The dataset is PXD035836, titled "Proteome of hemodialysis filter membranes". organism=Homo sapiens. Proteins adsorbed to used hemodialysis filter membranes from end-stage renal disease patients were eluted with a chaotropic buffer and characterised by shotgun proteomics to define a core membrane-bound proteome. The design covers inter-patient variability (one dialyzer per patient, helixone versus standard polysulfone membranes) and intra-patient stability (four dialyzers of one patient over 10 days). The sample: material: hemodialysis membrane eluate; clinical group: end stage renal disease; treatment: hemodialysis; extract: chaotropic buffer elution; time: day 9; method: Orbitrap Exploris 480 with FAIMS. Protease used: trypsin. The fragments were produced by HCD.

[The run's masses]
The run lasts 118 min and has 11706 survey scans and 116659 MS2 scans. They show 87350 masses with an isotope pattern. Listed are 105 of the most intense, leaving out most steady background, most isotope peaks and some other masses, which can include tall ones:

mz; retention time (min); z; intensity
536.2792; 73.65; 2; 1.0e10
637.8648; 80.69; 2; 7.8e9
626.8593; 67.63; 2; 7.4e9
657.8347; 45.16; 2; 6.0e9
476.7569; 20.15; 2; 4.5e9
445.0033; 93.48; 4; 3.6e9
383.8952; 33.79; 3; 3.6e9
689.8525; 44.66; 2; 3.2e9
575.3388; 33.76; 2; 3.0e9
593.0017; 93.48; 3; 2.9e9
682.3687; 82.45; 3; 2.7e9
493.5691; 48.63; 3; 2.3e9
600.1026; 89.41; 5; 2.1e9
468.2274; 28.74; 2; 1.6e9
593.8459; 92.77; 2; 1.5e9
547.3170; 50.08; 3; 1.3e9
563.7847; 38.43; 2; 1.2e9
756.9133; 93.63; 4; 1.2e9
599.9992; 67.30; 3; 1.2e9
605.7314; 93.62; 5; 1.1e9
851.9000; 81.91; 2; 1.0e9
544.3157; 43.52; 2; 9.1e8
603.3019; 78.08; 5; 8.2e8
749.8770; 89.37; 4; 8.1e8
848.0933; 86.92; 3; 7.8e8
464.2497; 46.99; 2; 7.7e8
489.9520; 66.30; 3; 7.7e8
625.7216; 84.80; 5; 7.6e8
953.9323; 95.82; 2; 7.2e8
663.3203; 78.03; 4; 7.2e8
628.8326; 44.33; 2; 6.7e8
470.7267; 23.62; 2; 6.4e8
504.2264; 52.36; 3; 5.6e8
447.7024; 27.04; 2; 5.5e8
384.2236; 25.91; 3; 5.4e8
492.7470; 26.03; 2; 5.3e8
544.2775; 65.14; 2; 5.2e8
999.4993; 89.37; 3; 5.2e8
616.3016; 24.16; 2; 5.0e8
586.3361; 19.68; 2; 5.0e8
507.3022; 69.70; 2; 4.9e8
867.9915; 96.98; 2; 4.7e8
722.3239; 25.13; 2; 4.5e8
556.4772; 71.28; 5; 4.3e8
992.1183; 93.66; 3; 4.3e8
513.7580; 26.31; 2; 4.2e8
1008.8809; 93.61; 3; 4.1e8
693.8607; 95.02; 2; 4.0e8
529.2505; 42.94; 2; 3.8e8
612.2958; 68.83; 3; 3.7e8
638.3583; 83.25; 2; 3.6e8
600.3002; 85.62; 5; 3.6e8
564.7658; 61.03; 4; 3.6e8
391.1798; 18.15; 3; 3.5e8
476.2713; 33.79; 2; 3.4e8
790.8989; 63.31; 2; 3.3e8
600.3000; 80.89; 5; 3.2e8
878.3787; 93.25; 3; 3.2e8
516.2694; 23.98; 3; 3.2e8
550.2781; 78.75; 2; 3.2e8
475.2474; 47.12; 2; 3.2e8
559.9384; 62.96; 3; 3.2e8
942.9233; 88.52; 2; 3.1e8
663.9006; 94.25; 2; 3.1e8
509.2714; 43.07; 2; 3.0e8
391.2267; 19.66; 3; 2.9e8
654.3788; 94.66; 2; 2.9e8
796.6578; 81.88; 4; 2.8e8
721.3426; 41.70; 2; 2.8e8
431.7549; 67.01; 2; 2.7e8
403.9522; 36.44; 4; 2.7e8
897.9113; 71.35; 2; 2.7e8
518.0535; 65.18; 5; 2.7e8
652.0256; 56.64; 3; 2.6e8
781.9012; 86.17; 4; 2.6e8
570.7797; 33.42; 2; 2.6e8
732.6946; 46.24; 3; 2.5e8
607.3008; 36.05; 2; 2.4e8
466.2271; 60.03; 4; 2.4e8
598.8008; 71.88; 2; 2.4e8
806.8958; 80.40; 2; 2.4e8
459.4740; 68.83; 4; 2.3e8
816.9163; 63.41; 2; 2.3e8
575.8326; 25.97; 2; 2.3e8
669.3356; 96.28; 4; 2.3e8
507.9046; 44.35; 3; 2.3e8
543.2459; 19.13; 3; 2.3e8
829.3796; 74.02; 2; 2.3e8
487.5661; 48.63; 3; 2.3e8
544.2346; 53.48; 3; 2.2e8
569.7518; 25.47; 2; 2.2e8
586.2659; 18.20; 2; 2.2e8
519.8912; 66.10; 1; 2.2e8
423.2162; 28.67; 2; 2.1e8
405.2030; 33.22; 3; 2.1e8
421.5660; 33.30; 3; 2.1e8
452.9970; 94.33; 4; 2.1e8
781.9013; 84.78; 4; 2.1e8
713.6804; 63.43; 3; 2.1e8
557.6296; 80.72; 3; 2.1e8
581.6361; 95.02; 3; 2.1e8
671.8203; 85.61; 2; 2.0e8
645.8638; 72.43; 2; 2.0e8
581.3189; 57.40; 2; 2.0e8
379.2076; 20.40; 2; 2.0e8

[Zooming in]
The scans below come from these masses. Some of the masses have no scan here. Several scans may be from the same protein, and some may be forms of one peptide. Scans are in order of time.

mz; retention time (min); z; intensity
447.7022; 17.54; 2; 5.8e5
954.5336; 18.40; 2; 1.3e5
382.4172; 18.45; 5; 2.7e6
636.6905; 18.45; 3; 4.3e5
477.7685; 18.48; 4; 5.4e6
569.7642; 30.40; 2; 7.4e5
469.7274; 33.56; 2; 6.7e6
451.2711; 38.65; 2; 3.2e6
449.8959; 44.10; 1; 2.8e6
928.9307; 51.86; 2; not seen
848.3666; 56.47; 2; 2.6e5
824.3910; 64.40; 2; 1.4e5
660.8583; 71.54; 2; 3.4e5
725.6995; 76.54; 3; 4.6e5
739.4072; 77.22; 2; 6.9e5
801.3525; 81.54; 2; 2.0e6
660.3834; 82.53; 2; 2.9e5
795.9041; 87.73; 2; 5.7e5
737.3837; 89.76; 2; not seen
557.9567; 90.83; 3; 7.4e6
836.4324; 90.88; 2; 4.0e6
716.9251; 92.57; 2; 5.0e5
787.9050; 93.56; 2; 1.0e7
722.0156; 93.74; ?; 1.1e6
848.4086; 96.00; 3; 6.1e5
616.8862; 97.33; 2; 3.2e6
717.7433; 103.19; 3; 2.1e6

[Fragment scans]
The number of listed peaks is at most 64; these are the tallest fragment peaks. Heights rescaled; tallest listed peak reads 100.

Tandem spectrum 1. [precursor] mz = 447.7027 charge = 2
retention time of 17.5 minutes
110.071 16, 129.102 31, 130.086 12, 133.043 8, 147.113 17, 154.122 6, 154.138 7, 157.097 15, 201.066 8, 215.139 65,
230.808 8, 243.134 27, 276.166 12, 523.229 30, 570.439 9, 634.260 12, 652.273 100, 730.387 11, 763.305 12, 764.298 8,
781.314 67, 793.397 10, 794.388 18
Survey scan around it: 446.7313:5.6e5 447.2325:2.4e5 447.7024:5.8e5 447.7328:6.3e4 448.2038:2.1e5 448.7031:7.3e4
Fragment assignments: 276.166 -> y2; 523.229 -> y4; 652.273 -> y5; 781.314 -> y6; 243.134 -> b2; 634.260 -> y5-H2O; 763.305 -> y6-H2O; 215.139 -> a2; 133.043 -> Imm-C(cam)
Candidates, best first:
1) LEESC(+57.02)TR | confident

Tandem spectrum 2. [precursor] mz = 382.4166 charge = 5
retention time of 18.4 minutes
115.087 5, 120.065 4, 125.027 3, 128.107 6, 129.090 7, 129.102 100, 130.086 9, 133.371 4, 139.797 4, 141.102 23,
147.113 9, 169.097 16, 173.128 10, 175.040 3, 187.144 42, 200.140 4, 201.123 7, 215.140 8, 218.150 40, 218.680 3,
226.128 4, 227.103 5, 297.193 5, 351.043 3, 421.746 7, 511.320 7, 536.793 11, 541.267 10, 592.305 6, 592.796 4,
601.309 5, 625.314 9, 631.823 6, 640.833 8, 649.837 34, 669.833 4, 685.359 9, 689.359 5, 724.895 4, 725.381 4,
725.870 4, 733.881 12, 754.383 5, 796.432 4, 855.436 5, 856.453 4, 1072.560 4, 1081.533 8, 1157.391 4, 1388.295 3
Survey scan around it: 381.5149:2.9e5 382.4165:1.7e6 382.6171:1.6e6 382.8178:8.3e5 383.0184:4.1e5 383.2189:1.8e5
Fragment assignments: 147.113 -> y1; 218.150 -> y2; 421.746 -> y7²⁺; 1072.560 -> y9; 536.793 -> y9²⁺; 601.309 -> y10²⁺; 649.837 -> y11²⁺; 685.359 -> y12²⁺; 733.881 -> y13²⁺; 201.123 -> b2; 129.102 -> y1-H2O; 130.086 -> y1-NH3; 200.140 -> y2-H2O; 541.267 -> y5-NH3; 592.305 -> y10-H2O²⁺; 592.796 -> y10-NH3²⁺; 640.833 -> y11-H2O²⁺; 725.381 -> y13-NH3²⁺; 173.128 -> a2; 297.193 -> int KPA
Candidates, best first:
1) VTIKPAPETEKRPQDAK | confident

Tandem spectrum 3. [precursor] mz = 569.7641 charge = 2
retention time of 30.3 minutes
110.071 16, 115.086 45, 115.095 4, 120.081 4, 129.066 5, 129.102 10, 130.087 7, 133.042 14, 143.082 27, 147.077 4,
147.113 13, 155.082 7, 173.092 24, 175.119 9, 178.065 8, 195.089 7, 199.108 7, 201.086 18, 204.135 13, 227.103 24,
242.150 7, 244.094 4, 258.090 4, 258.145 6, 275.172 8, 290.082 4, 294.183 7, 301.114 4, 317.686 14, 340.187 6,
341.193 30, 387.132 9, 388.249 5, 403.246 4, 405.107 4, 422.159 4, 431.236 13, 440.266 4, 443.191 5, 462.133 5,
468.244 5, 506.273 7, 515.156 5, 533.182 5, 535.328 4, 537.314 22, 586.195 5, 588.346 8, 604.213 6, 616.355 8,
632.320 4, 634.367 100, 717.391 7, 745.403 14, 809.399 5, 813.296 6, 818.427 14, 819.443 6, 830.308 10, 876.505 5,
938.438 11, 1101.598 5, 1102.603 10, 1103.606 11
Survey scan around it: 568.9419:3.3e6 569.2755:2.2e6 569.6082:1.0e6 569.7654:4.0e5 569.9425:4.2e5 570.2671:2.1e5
Fragment assignments: 147.113 -> y1; 275.172 -> y2; 388.249 -> y3; 535.328 -> y4; 809.399 -> y6; 938.438 -> y7; 201.086 -> b2; 604.213 -> b5; 129.102 -> y1-H2O; 130.087 -> y1-NH3; 258.145 -> y2-NH3; 586.195 -> b5-H2O; 173.092 -> a2; 120.081 -> Imm-F; 133.042 -> Imm-C(cam)
Candidates, best first:
1) AEENC(+57.02)FIQK | confident

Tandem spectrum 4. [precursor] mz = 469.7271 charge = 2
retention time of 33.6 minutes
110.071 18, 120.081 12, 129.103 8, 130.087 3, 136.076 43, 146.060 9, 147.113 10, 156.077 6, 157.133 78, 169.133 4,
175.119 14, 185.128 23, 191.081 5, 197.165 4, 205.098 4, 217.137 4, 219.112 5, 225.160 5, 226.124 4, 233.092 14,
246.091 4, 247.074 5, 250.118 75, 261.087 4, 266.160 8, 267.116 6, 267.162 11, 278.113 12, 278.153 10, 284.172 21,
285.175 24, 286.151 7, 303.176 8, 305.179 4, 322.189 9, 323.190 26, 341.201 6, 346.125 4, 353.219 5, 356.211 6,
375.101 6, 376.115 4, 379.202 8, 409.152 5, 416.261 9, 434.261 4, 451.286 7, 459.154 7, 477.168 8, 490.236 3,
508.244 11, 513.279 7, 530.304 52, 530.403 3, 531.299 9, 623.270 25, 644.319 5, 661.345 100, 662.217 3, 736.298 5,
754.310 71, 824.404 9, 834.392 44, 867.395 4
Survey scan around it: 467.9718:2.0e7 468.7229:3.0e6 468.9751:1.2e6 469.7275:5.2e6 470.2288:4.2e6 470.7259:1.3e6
Fragment assignments: 175.119 -> y1; 303.176 -> y2; 416.261 -> y3; 530.304 -> y4; 661.345 -> y5; 824.404 -> y6; 278.113 -> b2; 409.152 -> b3; 286.151 -> y2-NH3; 513.279 -> y4-NH3; 644.319 -> y5-NH3; 261.087 -> b2-NH3; 250.118 -> a2; 136.076 -> Imm-Y
Candidates, best first:
1) NYMNLQR | confident

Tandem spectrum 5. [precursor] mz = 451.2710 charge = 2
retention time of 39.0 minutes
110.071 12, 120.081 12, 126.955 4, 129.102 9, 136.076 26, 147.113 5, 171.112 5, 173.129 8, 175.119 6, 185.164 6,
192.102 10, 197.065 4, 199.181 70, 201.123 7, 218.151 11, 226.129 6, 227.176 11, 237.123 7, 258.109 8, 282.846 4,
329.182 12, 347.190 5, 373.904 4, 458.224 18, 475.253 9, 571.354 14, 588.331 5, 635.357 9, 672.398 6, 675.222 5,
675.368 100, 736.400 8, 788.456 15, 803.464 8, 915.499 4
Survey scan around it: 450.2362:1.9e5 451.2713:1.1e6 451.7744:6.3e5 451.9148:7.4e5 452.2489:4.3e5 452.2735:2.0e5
Fragment assignments: 147.113 -> y1; 218.151 -> y2; 347.190 -> y3; 475.253 -> y4; 588.331 -> y5; 675.368 -> y6; 788.456 -> y7; 227.176 -> b2; 129.102 -> y1-H2O; 201.123 -> y2-NH3; 329.182 -> y3-H2O; 458.224 -> y4-NH3; 199.181 -> a2; 258.109 -> int QE
Candidates, best first:
1) LISLQEAK | confident

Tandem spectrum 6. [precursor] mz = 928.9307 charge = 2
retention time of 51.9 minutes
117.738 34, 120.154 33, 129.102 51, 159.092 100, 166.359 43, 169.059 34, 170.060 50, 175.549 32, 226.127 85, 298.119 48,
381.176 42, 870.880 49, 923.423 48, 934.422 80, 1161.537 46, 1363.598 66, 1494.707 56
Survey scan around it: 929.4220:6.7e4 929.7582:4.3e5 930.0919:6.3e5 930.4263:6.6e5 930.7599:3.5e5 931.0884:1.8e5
Fragment assignments: 934.422 -> y8; 1161.537 -> y10; 1363.598 -> y12; 381.176 -> b4
Candidates, best first:
1) PPADLSDQVPDTESETR | probable

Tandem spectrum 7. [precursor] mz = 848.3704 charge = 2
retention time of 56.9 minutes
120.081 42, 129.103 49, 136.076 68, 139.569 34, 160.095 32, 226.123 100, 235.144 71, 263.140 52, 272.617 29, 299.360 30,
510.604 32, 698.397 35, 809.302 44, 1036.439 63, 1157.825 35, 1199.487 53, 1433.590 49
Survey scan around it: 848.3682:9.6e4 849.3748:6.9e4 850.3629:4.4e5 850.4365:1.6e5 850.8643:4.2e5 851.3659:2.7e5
Fragment assignments: 809.302 -> y6; 1036.439 -> y8; 1199.487 -> y9; 1433.590 -> y11; 263.140 -> b2; 235.144 -> a2; 136.076 -> Imm-Y
Candidates, best first:
1) VYAYYNLEES(+27.99)C(+57.02)TR | unlikely
2) VYAYYNLEESC(+57.02)T(+27.99)R | unlikely
These differ only in where the modification sits.

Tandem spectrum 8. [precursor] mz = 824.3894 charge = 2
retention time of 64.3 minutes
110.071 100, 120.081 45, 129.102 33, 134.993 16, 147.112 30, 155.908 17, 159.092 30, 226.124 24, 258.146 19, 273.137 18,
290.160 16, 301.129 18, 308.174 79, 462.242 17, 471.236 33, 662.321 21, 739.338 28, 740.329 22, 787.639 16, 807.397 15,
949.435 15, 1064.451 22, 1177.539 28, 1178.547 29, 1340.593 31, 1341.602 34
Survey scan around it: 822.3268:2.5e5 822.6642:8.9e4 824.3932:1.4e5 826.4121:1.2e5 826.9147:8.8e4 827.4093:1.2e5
Fragment assignments: 147.112 -> y1; 462.242 -> y3; 949.435 -> y7; 1064.451 -> y8; 1177.539 -> y9; 1340.593 -> y10; 739.338 -> y11²⁺; 308.174 -> b3; 471.236 -> b4; 129.102 -> y1-H2O; 258.146 -> y2-H2O; 290.160 -> b3-H2O; 273.137 -> int HY-CO; 301.129 -> int HY; 110.071 -> Imm-H; 159.092 -> Imm-W; 1178.547 -> y9 iso1; 1341.602 -> y10 iso1
Candidates, best first:
1) AVHYLDETEQWEK | confident

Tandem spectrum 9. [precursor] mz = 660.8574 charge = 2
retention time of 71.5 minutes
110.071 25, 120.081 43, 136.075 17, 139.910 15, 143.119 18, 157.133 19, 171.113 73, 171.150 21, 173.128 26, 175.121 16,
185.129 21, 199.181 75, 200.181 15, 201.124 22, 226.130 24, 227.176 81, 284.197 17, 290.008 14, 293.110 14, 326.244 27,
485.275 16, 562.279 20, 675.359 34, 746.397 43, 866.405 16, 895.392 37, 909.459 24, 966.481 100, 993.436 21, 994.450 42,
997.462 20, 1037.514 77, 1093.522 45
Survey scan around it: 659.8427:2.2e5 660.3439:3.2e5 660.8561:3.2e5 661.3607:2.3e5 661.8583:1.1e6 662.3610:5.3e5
Fragment assignments: 175.121 -> y1; 562.279 -> y5; 675.359 -> y6; 746.397 -> y7; 909.459 -> y8; 966.481 -> y9; 1037.514 -> y10; 171.113 -> b2; 284.197 -> b3; 143.119 -> a2; 157.133 -> int AI-CO; 185.129 -> int AI; 136.075 -> Imm-Y
Candidates, best first:
1) VAIAGYALAQMGR | confident

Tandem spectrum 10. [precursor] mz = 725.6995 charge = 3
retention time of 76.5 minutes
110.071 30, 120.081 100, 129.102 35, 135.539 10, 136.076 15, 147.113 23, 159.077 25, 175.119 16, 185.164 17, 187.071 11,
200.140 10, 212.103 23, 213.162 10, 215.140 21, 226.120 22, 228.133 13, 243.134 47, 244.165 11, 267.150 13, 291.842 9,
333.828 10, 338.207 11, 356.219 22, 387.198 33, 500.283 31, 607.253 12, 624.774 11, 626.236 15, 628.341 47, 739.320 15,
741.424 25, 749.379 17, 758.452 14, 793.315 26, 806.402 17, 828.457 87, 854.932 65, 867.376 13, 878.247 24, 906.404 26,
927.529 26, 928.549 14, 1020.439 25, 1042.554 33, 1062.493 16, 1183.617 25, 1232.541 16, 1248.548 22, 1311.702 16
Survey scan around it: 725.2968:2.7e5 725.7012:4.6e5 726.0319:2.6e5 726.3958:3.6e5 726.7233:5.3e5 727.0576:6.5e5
Fragment assignments: 175.119 -> y1; 387.198 -> y3; 500.283 -> y4; 628.341 -> y5; 741.424 -> y6; 828.457 -> y7; 927.529 -> y8; 1042.554 -> y9; 187.071 -> b2; 793.315 -> b7; 906.404 -> b8; 1020.439 -> b9; 1248.548 -> b11; 624.774 -> b11²⁺; 159.077 -> a2; 200.140 -> int LN-CO; 215.140 -> int EL-CO; 228.133 -> int LN; 243.134 -> int EL; 110.071 -> Imm-H
Candidates, best first:
1) DAPDHQELNLDVSLQLPS(+27.99)R | probable

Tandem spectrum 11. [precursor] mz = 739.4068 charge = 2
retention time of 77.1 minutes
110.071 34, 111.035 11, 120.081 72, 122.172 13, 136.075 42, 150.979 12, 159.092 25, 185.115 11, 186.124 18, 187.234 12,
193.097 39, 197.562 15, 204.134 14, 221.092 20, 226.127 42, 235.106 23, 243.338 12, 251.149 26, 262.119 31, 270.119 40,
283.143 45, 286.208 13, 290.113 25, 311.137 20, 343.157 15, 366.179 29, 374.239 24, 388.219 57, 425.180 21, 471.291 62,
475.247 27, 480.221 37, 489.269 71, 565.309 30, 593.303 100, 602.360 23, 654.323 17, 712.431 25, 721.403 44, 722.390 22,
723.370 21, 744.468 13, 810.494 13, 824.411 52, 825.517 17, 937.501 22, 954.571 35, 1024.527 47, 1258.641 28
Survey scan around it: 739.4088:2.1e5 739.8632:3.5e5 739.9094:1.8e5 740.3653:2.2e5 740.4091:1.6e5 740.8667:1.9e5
Fragment assignments: 374.239 -> y4; 471.291 -> y5; 712.431 -> y7; 825.517 -> y8; 311.137 -> b2; 425.180 -> b3; 283.143 -> a2; 343.157 -> int NVE; 120.081 -> Imm-F; 136.075 -> Imm-Y
Candidates, best first:
1) YFNVELIQPGAVK | probable

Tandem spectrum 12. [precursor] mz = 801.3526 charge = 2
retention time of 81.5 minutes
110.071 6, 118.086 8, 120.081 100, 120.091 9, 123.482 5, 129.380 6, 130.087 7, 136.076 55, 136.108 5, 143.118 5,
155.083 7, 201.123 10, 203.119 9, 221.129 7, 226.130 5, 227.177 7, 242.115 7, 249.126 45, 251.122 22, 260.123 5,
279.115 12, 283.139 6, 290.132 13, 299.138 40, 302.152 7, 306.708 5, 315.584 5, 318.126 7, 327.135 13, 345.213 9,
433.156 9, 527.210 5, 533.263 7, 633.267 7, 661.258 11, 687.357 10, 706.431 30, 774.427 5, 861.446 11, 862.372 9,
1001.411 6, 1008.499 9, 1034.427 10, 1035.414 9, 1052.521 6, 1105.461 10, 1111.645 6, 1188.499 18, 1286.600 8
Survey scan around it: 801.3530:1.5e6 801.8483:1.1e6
Fragment assignments: 118.086 -> y1; 249.126 -> y2; 327.135 -> b2; 661.258 -> b6; 1034.427 -> b10; 1105.461 -> b11; 1188.499 -> b12-H2O; 299.138 -> a2; 633.267 -> a6; 251.122 -> int FM-CO; 279.115 -> int FM; 120.081 -> Imm-F; 136.076 -> Imm-Y
Candidates, best first:
1) YYGGGYGSTQATFMV | probable

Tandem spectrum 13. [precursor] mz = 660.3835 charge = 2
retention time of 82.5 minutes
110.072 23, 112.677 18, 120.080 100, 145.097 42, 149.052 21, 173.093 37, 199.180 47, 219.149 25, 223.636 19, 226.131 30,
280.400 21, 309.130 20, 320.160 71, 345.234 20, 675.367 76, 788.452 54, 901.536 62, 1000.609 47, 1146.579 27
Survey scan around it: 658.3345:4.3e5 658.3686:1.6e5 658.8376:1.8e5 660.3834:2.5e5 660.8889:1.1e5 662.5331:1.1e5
Fragment assignments: 675.367 -> y6; 788.452 -> y7; 901.536 -> y8; 1000.609 -> y9; 173.093 -> b2; 320.160 -> b3; 145.097 -> a2; 120.080 -> Imm-F
Candidates, best first:
1) TAFVLISLQEAK | probable

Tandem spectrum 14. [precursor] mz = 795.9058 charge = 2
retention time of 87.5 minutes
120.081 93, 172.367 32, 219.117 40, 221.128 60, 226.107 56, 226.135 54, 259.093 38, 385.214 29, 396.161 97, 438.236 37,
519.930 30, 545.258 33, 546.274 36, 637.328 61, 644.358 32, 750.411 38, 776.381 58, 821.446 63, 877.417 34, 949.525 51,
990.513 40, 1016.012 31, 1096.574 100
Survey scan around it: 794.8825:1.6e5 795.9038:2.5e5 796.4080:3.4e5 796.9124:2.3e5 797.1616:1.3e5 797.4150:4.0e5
Fragment assignments: 438.236 -> y3; 637.328 -> y5; 750.411 -> y6; 821.446 -> y7; 949.525 -> y8; 1096.574 -> y9; 396.161 -> b3; 221.128 -> a2; 120.081 -> Imm-F
Candidates, best first:
1) TFM(+15.99)VFQALAQYQK | confident

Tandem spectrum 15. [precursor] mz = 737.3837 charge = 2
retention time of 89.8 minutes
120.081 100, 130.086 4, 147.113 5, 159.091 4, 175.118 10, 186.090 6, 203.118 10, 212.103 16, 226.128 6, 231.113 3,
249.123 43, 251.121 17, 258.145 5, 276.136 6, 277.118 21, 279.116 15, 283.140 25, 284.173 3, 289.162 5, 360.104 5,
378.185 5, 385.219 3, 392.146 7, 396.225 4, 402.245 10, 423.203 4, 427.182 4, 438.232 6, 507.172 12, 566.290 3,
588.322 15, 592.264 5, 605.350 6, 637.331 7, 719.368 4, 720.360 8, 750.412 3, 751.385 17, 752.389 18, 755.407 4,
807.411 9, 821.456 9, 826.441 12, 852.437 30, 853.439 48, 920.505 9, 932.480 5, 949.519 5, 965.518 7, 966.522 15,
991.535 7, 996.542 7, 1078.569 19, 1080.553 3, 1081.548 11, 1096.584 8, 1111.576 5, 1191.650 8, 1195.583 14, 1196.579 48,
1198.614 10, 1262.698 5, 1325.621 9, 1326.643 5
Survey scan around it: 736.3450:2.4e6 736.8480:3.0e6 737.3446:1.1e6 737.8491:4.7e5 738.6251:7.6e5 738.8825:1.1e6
Against scan 14, this peptide measures about 117.04 Da lighter. Recurring here: scan 14's y3, y5, y6, y7, y8 and y9. Moved by the same mass: that scan's b3 to 279.116 (b2 here).
Fragment assignments: 147.113 -> y1; 438.232 -> y3; 566.290 -> y4; 637.331 -> y5; 750.412 -> y6; 821.456 -> y7; 949.519 -> y8; 1096.584 -> y9; 279.116 -> b2; 378.185 -> b3; 130.086 -> y1-NH3; 258.145 -> y2-NH3; 932.480 -> y8-NH3; 251.121 -> a2; 120.081 -> Imm-F
Candidates, best first:
1) FMVFQALAQYQK | confident

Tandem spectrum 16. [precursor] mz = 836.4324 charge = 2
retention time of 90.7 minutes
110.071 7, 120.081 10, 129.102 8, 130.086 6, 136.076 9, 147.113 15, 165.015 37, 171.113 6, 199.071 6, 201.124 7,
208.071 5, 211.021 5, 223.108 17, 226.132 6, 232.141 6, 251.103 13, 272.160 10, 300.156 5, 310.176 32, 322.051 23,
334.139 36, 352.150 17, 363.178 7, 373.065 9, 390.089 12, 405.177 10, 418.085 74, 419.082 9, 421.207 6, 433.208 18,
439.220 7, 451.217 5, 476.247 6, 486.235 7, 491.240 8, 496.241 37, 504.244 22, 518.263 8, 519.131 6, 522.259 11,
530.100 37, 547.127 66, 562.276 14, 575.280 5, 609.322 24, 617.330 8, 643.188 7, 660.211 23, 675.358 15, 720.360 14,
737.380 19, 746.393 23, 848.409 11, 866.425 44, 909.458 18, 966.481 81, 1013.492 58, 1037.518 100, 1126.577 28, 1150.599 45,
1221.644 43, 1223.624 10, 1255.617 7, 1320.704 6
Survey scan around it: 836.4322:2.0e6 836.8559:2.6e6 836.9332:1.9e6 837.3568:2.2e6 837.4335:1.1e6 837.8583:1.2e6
Against scan 9, the neutral mass is about 351.15 Da heavier. The peaks in common include scan 9's y5, y6, y7, y8, y9 and y10. Shifted by that mass: scan 9's b2 to 522.259 (b5 here).
Fragment assignments: 232.141 -> y2; 363.178 -> y3; 491.240 -> y4; 562.276 -> y5; 675.358 -> y6; 746.393 -> y7; 909.458 -> y8; 966.481 -> y9; 1037.518 -> y10; 1150.599 -> y11; 1221.644 -> y12; 1320.704 -> y13; 251.103 -> b2; 352.150 -> b3; 451.217 -> b4; 522.259 -> b5; 334.139 -> b3-H2O; 433.208 -> b4-H2O; 504.244 -> b5-H2O; 617.330 -> b6-H2O; 223.108 -> a2; 171.113 -> int VA; 201.124 -> int TV; 272.160 -> int TVA; 136.076 -> Imm-Y
Candidates, best first:
1) SYTVAIAGYALAQMGR | confident

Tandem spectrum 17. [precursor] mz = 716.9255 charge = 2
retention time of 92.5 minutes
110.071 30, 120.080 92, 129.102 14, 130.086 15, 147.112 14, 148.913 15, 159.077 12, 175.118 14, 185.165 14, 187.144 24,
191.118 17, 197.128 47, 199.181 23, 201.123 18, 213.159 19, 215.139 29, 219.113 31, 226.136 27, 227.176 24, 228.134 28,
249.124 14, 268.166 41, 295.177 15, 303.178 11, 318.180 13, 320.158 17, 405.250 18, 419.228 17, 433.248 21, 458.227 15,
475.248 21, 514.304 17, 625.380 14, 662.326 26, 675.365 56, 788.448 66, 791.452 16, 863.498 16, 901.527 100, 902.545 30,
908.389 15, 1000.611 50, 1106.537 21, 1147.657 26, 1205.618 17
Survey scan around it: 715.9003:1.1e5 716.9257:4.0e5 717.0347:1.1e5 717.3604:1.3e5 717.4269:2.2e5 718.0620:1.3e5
Relative to scan 13, this peptide measures about 113.08 Da heavier. Recurring here: scan 13's y6, y7, y8 and y9. Moved by the same mass: that scan's b3 to 433.248 (b4 here).
Fragment assignments: 147.112 -> y1; 475.248 -> y4; 675.365 -> y6; 788.448 -> y7; 901.527 -> y8; 1000.611 -> y9; 1147.657 -> y10; 215.139 -> b2; 433.248 -> b4; 129.102 -> y1-H2O; 130.086 -> y1-NH3; 201.123 -> y2-NH3; 458.227 -> y4-NH3; 197.128 -> b2-H2O; 268.166 -> b3-H2O; 514.304 -> b5-H2O; 187.144 -> a2; 405.250 -> a4; 185.165 -> int VL-CO; 191.118 -> int AF-CO; 199.181 -> int LI-CO; 213.159 -> int VL; 219.113 -> int AF; 227.176 -> int LI; 318.180 -> int AFV; 320.158 -> int TAF; 419.228 -> int TAFV; 120.080 -> Imm-F
Candidates, best first:
1) LTAFVLISLQEAK | confident

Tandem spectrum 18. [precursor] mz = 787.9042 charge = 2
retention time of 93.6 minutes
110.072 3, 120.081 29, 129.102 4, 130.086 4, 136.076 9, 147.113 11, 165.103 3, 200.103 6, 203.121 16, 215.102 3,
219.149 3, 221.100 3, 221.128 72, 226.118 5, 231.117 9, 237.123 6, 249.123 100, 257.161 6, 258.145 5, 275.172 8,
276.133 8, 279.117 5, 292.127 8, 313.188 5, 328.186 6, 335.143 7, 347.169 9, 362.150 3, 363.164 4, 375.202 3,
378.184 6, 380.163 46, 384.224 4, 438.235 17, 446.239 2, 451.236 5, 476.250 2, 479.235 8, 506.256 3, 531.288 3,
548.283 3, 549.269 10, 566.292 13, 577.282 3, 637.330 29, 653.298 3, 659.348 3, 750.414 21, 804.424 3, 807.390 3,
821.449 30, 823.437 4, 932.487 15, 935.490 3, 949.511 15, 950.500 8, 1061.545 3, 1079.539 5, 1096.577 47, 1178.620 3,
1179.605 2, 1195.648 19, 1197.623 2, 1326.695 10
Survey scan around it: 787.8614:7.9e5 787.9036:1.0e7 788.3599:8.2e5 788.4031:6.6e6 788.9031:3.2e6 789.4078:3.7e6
Relative to scan 14, the neutral mass is about 16.00 Da lighter. The peaks in common include scan 14's y3, y5, y6, y7, y8 and y9. Shifted by that mass: scan 14's b3 to 380.163.
Fragment assignments: 147.113 -> y1; 275.172 -> y2; 438.235 -> y3; 566.292 -> y4; 637.330 -> y5; 750.414 -> y6; 821.449 -> y7; 949.511 -> y8; 1096.577 -> y9; 1195.648 -> y10; 1326.695 -> y11; 249.123 -> b2; 380.163 -> b3; 479.235 -> b4; 129.102 -> y1-H2O; 130.086 -> y1-NH3; 257.161 -> y2-H2O; 258.145 -> y2-NH3; 548.283 -> y4-H2O; 549.269 -> y4-NH3; 804.424 -> y7-NH3; 932.487 -> y8-NH3; 1178.620 -> y10-NH3; 362.150 -> b3-H2O; 807.390 -> b7-H2O; 221.128 -> a2; 451.236 -> a4; 200.103 -> int QA; 203.121 -> int MV-CO; 231.117 -> int MV; 276.133 -> int FQ; 279.117 -> int FM; 292.127 -> int QY; 313.188 -> int QAL; 347.169 -> int FQA; 363.164 -> int AQY; 375.202 -> int VFQ; 378.184 -> int FMV; 384.224 -> int QALA; 446.239 -> int VFQA; 476.250 -> int LAQY; 120.081 -> Imm-F; 136.076 -> Imm-Y
Candidates, best first:
1) TFMVFQALAQYQK | confident

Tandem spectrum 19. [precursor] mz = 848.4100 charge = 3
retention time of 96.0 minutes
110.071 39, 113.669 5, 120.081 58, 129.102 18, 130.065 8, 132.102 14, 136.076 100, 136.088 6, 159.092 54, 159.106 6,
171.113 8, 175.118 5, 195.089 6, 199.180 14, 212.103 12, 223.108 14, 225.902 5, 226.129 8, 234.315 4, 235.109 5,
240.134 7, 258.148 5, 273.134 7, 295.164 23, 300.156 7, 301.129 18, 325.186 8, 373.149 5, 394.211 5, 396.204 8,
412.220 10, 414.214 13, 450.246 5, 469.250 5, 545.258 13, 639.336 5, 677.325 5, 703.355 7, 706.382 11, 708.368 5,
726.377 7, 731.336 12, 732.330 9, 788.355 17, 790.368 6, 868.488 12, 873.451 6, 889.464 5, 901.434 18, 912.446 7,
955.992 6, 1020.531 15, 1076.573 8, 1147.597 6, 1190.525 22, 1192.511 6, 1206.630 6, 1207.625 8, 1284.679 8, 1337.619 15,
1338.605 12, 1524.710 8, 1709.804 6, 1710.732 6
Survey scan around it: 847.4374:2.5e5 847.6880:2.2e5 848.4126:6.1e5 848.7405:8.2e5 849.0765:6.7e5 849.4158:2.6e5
Fragment assignments: 132.102 -> y1; 295.164 -> y2; 706.382 -> y6; 1020.531 -> y9; 1206.630 -> y10; 301.129 -> b2; 414.214 -> b3; 545.258 -> b4; 273.134 -> b4²⁺; 731.336 -> b5; 788.355 -> b6; 901.434 -> b7; 1190.525 -> b10; 1337.619 -> b11; 396.204 -> b3-H2O; 873.451 -> a7; 171.113 -> int GL; 212.103 -> int PN; 325.186 -> int PNL; 373.149 -> int WGE; 412.220 -> int GEKP; 110.071 -> Imm-H; 120.081 -> Imm-F; 136.076 -> Imm-Y; 159.092 -> Imm-W; 1207.625 -> y10 iso1
Candidates, best first:
1) HYLMWGLSSDFWGEKPNLSYI | confident

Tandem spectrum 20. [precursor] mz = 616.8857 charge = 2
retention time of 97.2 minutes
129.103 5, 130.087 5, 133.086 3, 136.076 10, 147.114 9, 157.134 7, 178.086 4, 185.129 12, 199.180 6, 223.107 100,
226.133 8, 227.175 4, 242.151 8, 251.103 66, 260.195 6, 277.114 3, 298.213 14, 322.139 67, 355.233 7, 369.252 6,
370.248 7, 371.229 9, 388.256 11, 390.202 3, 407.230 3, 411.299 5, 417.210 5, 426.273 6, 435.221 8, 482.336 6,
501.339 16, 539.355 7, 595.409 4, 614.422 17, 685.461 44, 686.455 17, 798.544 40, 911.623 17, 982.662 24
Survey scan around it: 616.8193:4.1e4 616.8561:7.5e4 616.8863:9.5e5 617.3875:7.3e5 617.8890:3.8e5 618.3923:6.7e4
Fragment assignments: 147.114 -> y1; 260.195 -> y2; 388.256 -> y3; 501.339 -> y4; 614.422 -> y5; 685.461 -> y6; 798.544 -> y7; 911.623 -> y8; 982.662 -> y9; 251.103 -> b2; 322.139 -> b3; 435.221 -> b4; 129.103 -> y1-H2O; 130.087 -> y1-NH3; 370.248 -> y3-H2O; 371.229 -> y3-NH3; 417.210 -> b4-H2O; 223.107 -> a2; 407.230 -> a4; 157.134 -> int AL-CO; 185.129 -> int AL; 199.180 -> int LL-CO; 227.175 -> int LL; 242.151 -> int LQ; 298.213 -> int ALL; 355.233 -> int LLQ; 369.252 -> int ALLA; 411.299 -> int LLAL; 426.273 -> int ALLQ; 136.076 -> Imm-Y
Candidates, best first:
1) SYALLALLQLK | confident

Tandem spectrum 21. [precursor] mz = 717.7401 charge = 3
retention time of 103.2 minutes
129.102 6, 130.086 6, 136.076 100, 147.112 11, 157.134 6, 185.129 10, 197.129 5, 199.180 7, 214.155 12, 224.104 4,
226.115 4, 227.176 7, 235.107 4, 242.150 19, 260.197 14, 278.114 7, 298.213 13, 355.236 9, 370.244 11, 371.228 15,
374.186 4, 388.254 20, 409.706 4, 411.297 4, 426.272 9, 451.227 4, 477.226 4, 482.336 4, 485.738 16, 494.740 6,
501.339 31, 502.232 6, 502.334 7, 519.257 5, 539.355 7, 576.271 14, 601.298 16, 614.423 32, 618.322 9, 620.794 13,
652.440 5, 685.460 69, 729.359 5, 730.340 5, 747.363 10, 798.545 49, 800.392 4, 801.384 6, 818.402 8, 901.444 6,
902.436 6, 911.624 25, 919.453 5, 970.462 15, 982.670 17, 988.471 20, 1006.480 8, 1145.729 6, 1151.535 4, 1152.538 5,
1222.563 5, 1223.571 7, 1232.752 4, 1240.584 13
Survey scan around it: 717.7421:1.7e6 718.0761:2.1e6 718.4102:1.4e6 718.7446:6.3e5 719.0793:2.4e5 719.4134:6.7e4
Compared with scan 20, the neutral mass is about 918.44 Da heavier. Shared peaks include that scan's y2, y3, y4, y5, y6, y7, y8 and y9. Moved by the same mass: that scan's b3 to 1240.584 (b11 here).
Fragment assignments: 147.112 -> y1; 260.197 -> y2; 388.254 -> y3; 501.339 -> y4; 614.423 -> y5; 685.460 -> y6; 798.545 -> y7; 911.624 -> y8; 982.670 -> y9; 1145.729 -> y10; 1232.752 -> y11; 242.150 -> b2; 519.257 -> b4; 618.322 -> b5; 747.363 -> b6; 818.402 -> b7; 919.453 -> b8; 1006.480 -> b9; 1240.584 -> b11; 129.102 -> y1-H2O; 130.086 -> y1-NH3; 370.244 -> y3-H2O; 371.228 -> y3-NH3; 502.232 -> b4-NH3; 601.298 -> b5-NH3; 729.359 -> b6-H2O; 730.340 -> b6-NH3; 800.392 -> b7-H2O; 801.384 -> b7-NH3; 901.444 -> b8-H2O; 902.436 -> b8-NH3; 988.471 -> b9-H2O; 1151.535 -> b10-H2O; 1222.563 -> b11-H2O; 1223.571 -> b11-NH3; 214.155 -> a2; 157.134 -> int AL-CO; 185.129 -> int AL; 199.180 -> int LL-CO; 227.176 -> int LL; 235.107 -> int YA; 278.114 -> int YN; 298.213 -> int ALL; 355.236 -> int LLQ; 411.297 -> int LLAL; 426.272 -> int ALLQ; 136.076 -> Imm-Y; 1152.538 -> b10-H2O iso1
Candidates, best first:
1) QLYNVEATSYALLALLQLK | confident

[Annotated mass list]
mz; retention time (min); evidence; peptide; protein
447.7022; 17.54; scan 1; LEESC(+57.02)TR; C3
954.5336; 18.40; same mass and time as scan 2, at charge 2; VTIKPAPETEKRPQDAK; C3
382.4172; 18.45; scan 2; VTIKPAPETEKRPQDAK; C3
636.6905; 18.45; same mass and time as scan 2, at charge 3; VTIKPAPETEKRPQDAK; C3
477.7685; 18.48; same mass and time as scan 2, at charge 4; VTIKPAPETEKRPQDAK; C3
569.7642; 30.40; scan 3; AEENC(+57.02)FIQK; C3
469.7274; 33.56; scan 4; NYMNLQR; C3
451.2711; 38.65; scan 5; LISLQEAK; C3
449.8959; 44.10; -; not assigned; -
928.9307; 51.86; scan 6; PPADLSDQVPDTESETR; C3
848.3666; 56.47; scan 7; VYAYYNLEES(+27.99)C(+57.02)TR (only a guess); C3, if the peptide is right
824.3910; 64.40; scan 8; AVHYLDETEQWEK; C3
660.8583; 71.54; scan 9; VAIAGYALAQMGR; C3
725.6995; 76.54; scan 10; DAPDHQELNLDVSLQLPS(+27.99)R; C3
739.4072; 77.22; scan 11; YFNVELIQPGAVK; C3
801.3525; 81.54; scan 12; YYGGGYGSTQATFMV; C3
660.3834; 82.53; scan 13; TAFVLISLQEAK; C3
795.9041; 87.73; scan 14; TFM(+15.99)VFQALAQYQK; C3
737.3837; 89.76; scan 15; FMVFQALAQYQK; C3
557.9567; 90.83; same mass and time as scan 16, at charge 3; SYTVAIAGYALAQMGR; C3
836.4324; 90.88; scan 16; SYTVAIAGYALAQMGR; C3
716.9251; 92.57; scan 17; LTAFVLISLQEAK; C3
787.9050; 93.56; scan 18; TFMVFQALAQYQK; C3
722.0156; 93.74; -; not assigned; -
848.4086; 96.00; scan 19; HYLMWGLSSDFWGEKPNLSYI; C3
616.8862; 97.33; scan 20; SYALLALLQLK; C3
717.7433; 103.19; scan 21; QLYNVEATSYALLALLQLK; C3

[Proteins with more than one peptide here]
- Scans 1, 2, 3, 4, 5, 6, 8, 9, 10, 11, 12, 13, 14, 15, 16, 17, 18, 19, 20 and 21: 19 peptides of Complement C3 (C3, P01024). These scans cover residues 963-979, 1024-1036, 1143-1155, 1179-1201, 1226-1244, 1261-1303, 1365-1381, 1466-1478, 1485-1491, 1514-1522 and 1601-1621 of its 1663 residues. Scan 7 may belong here too.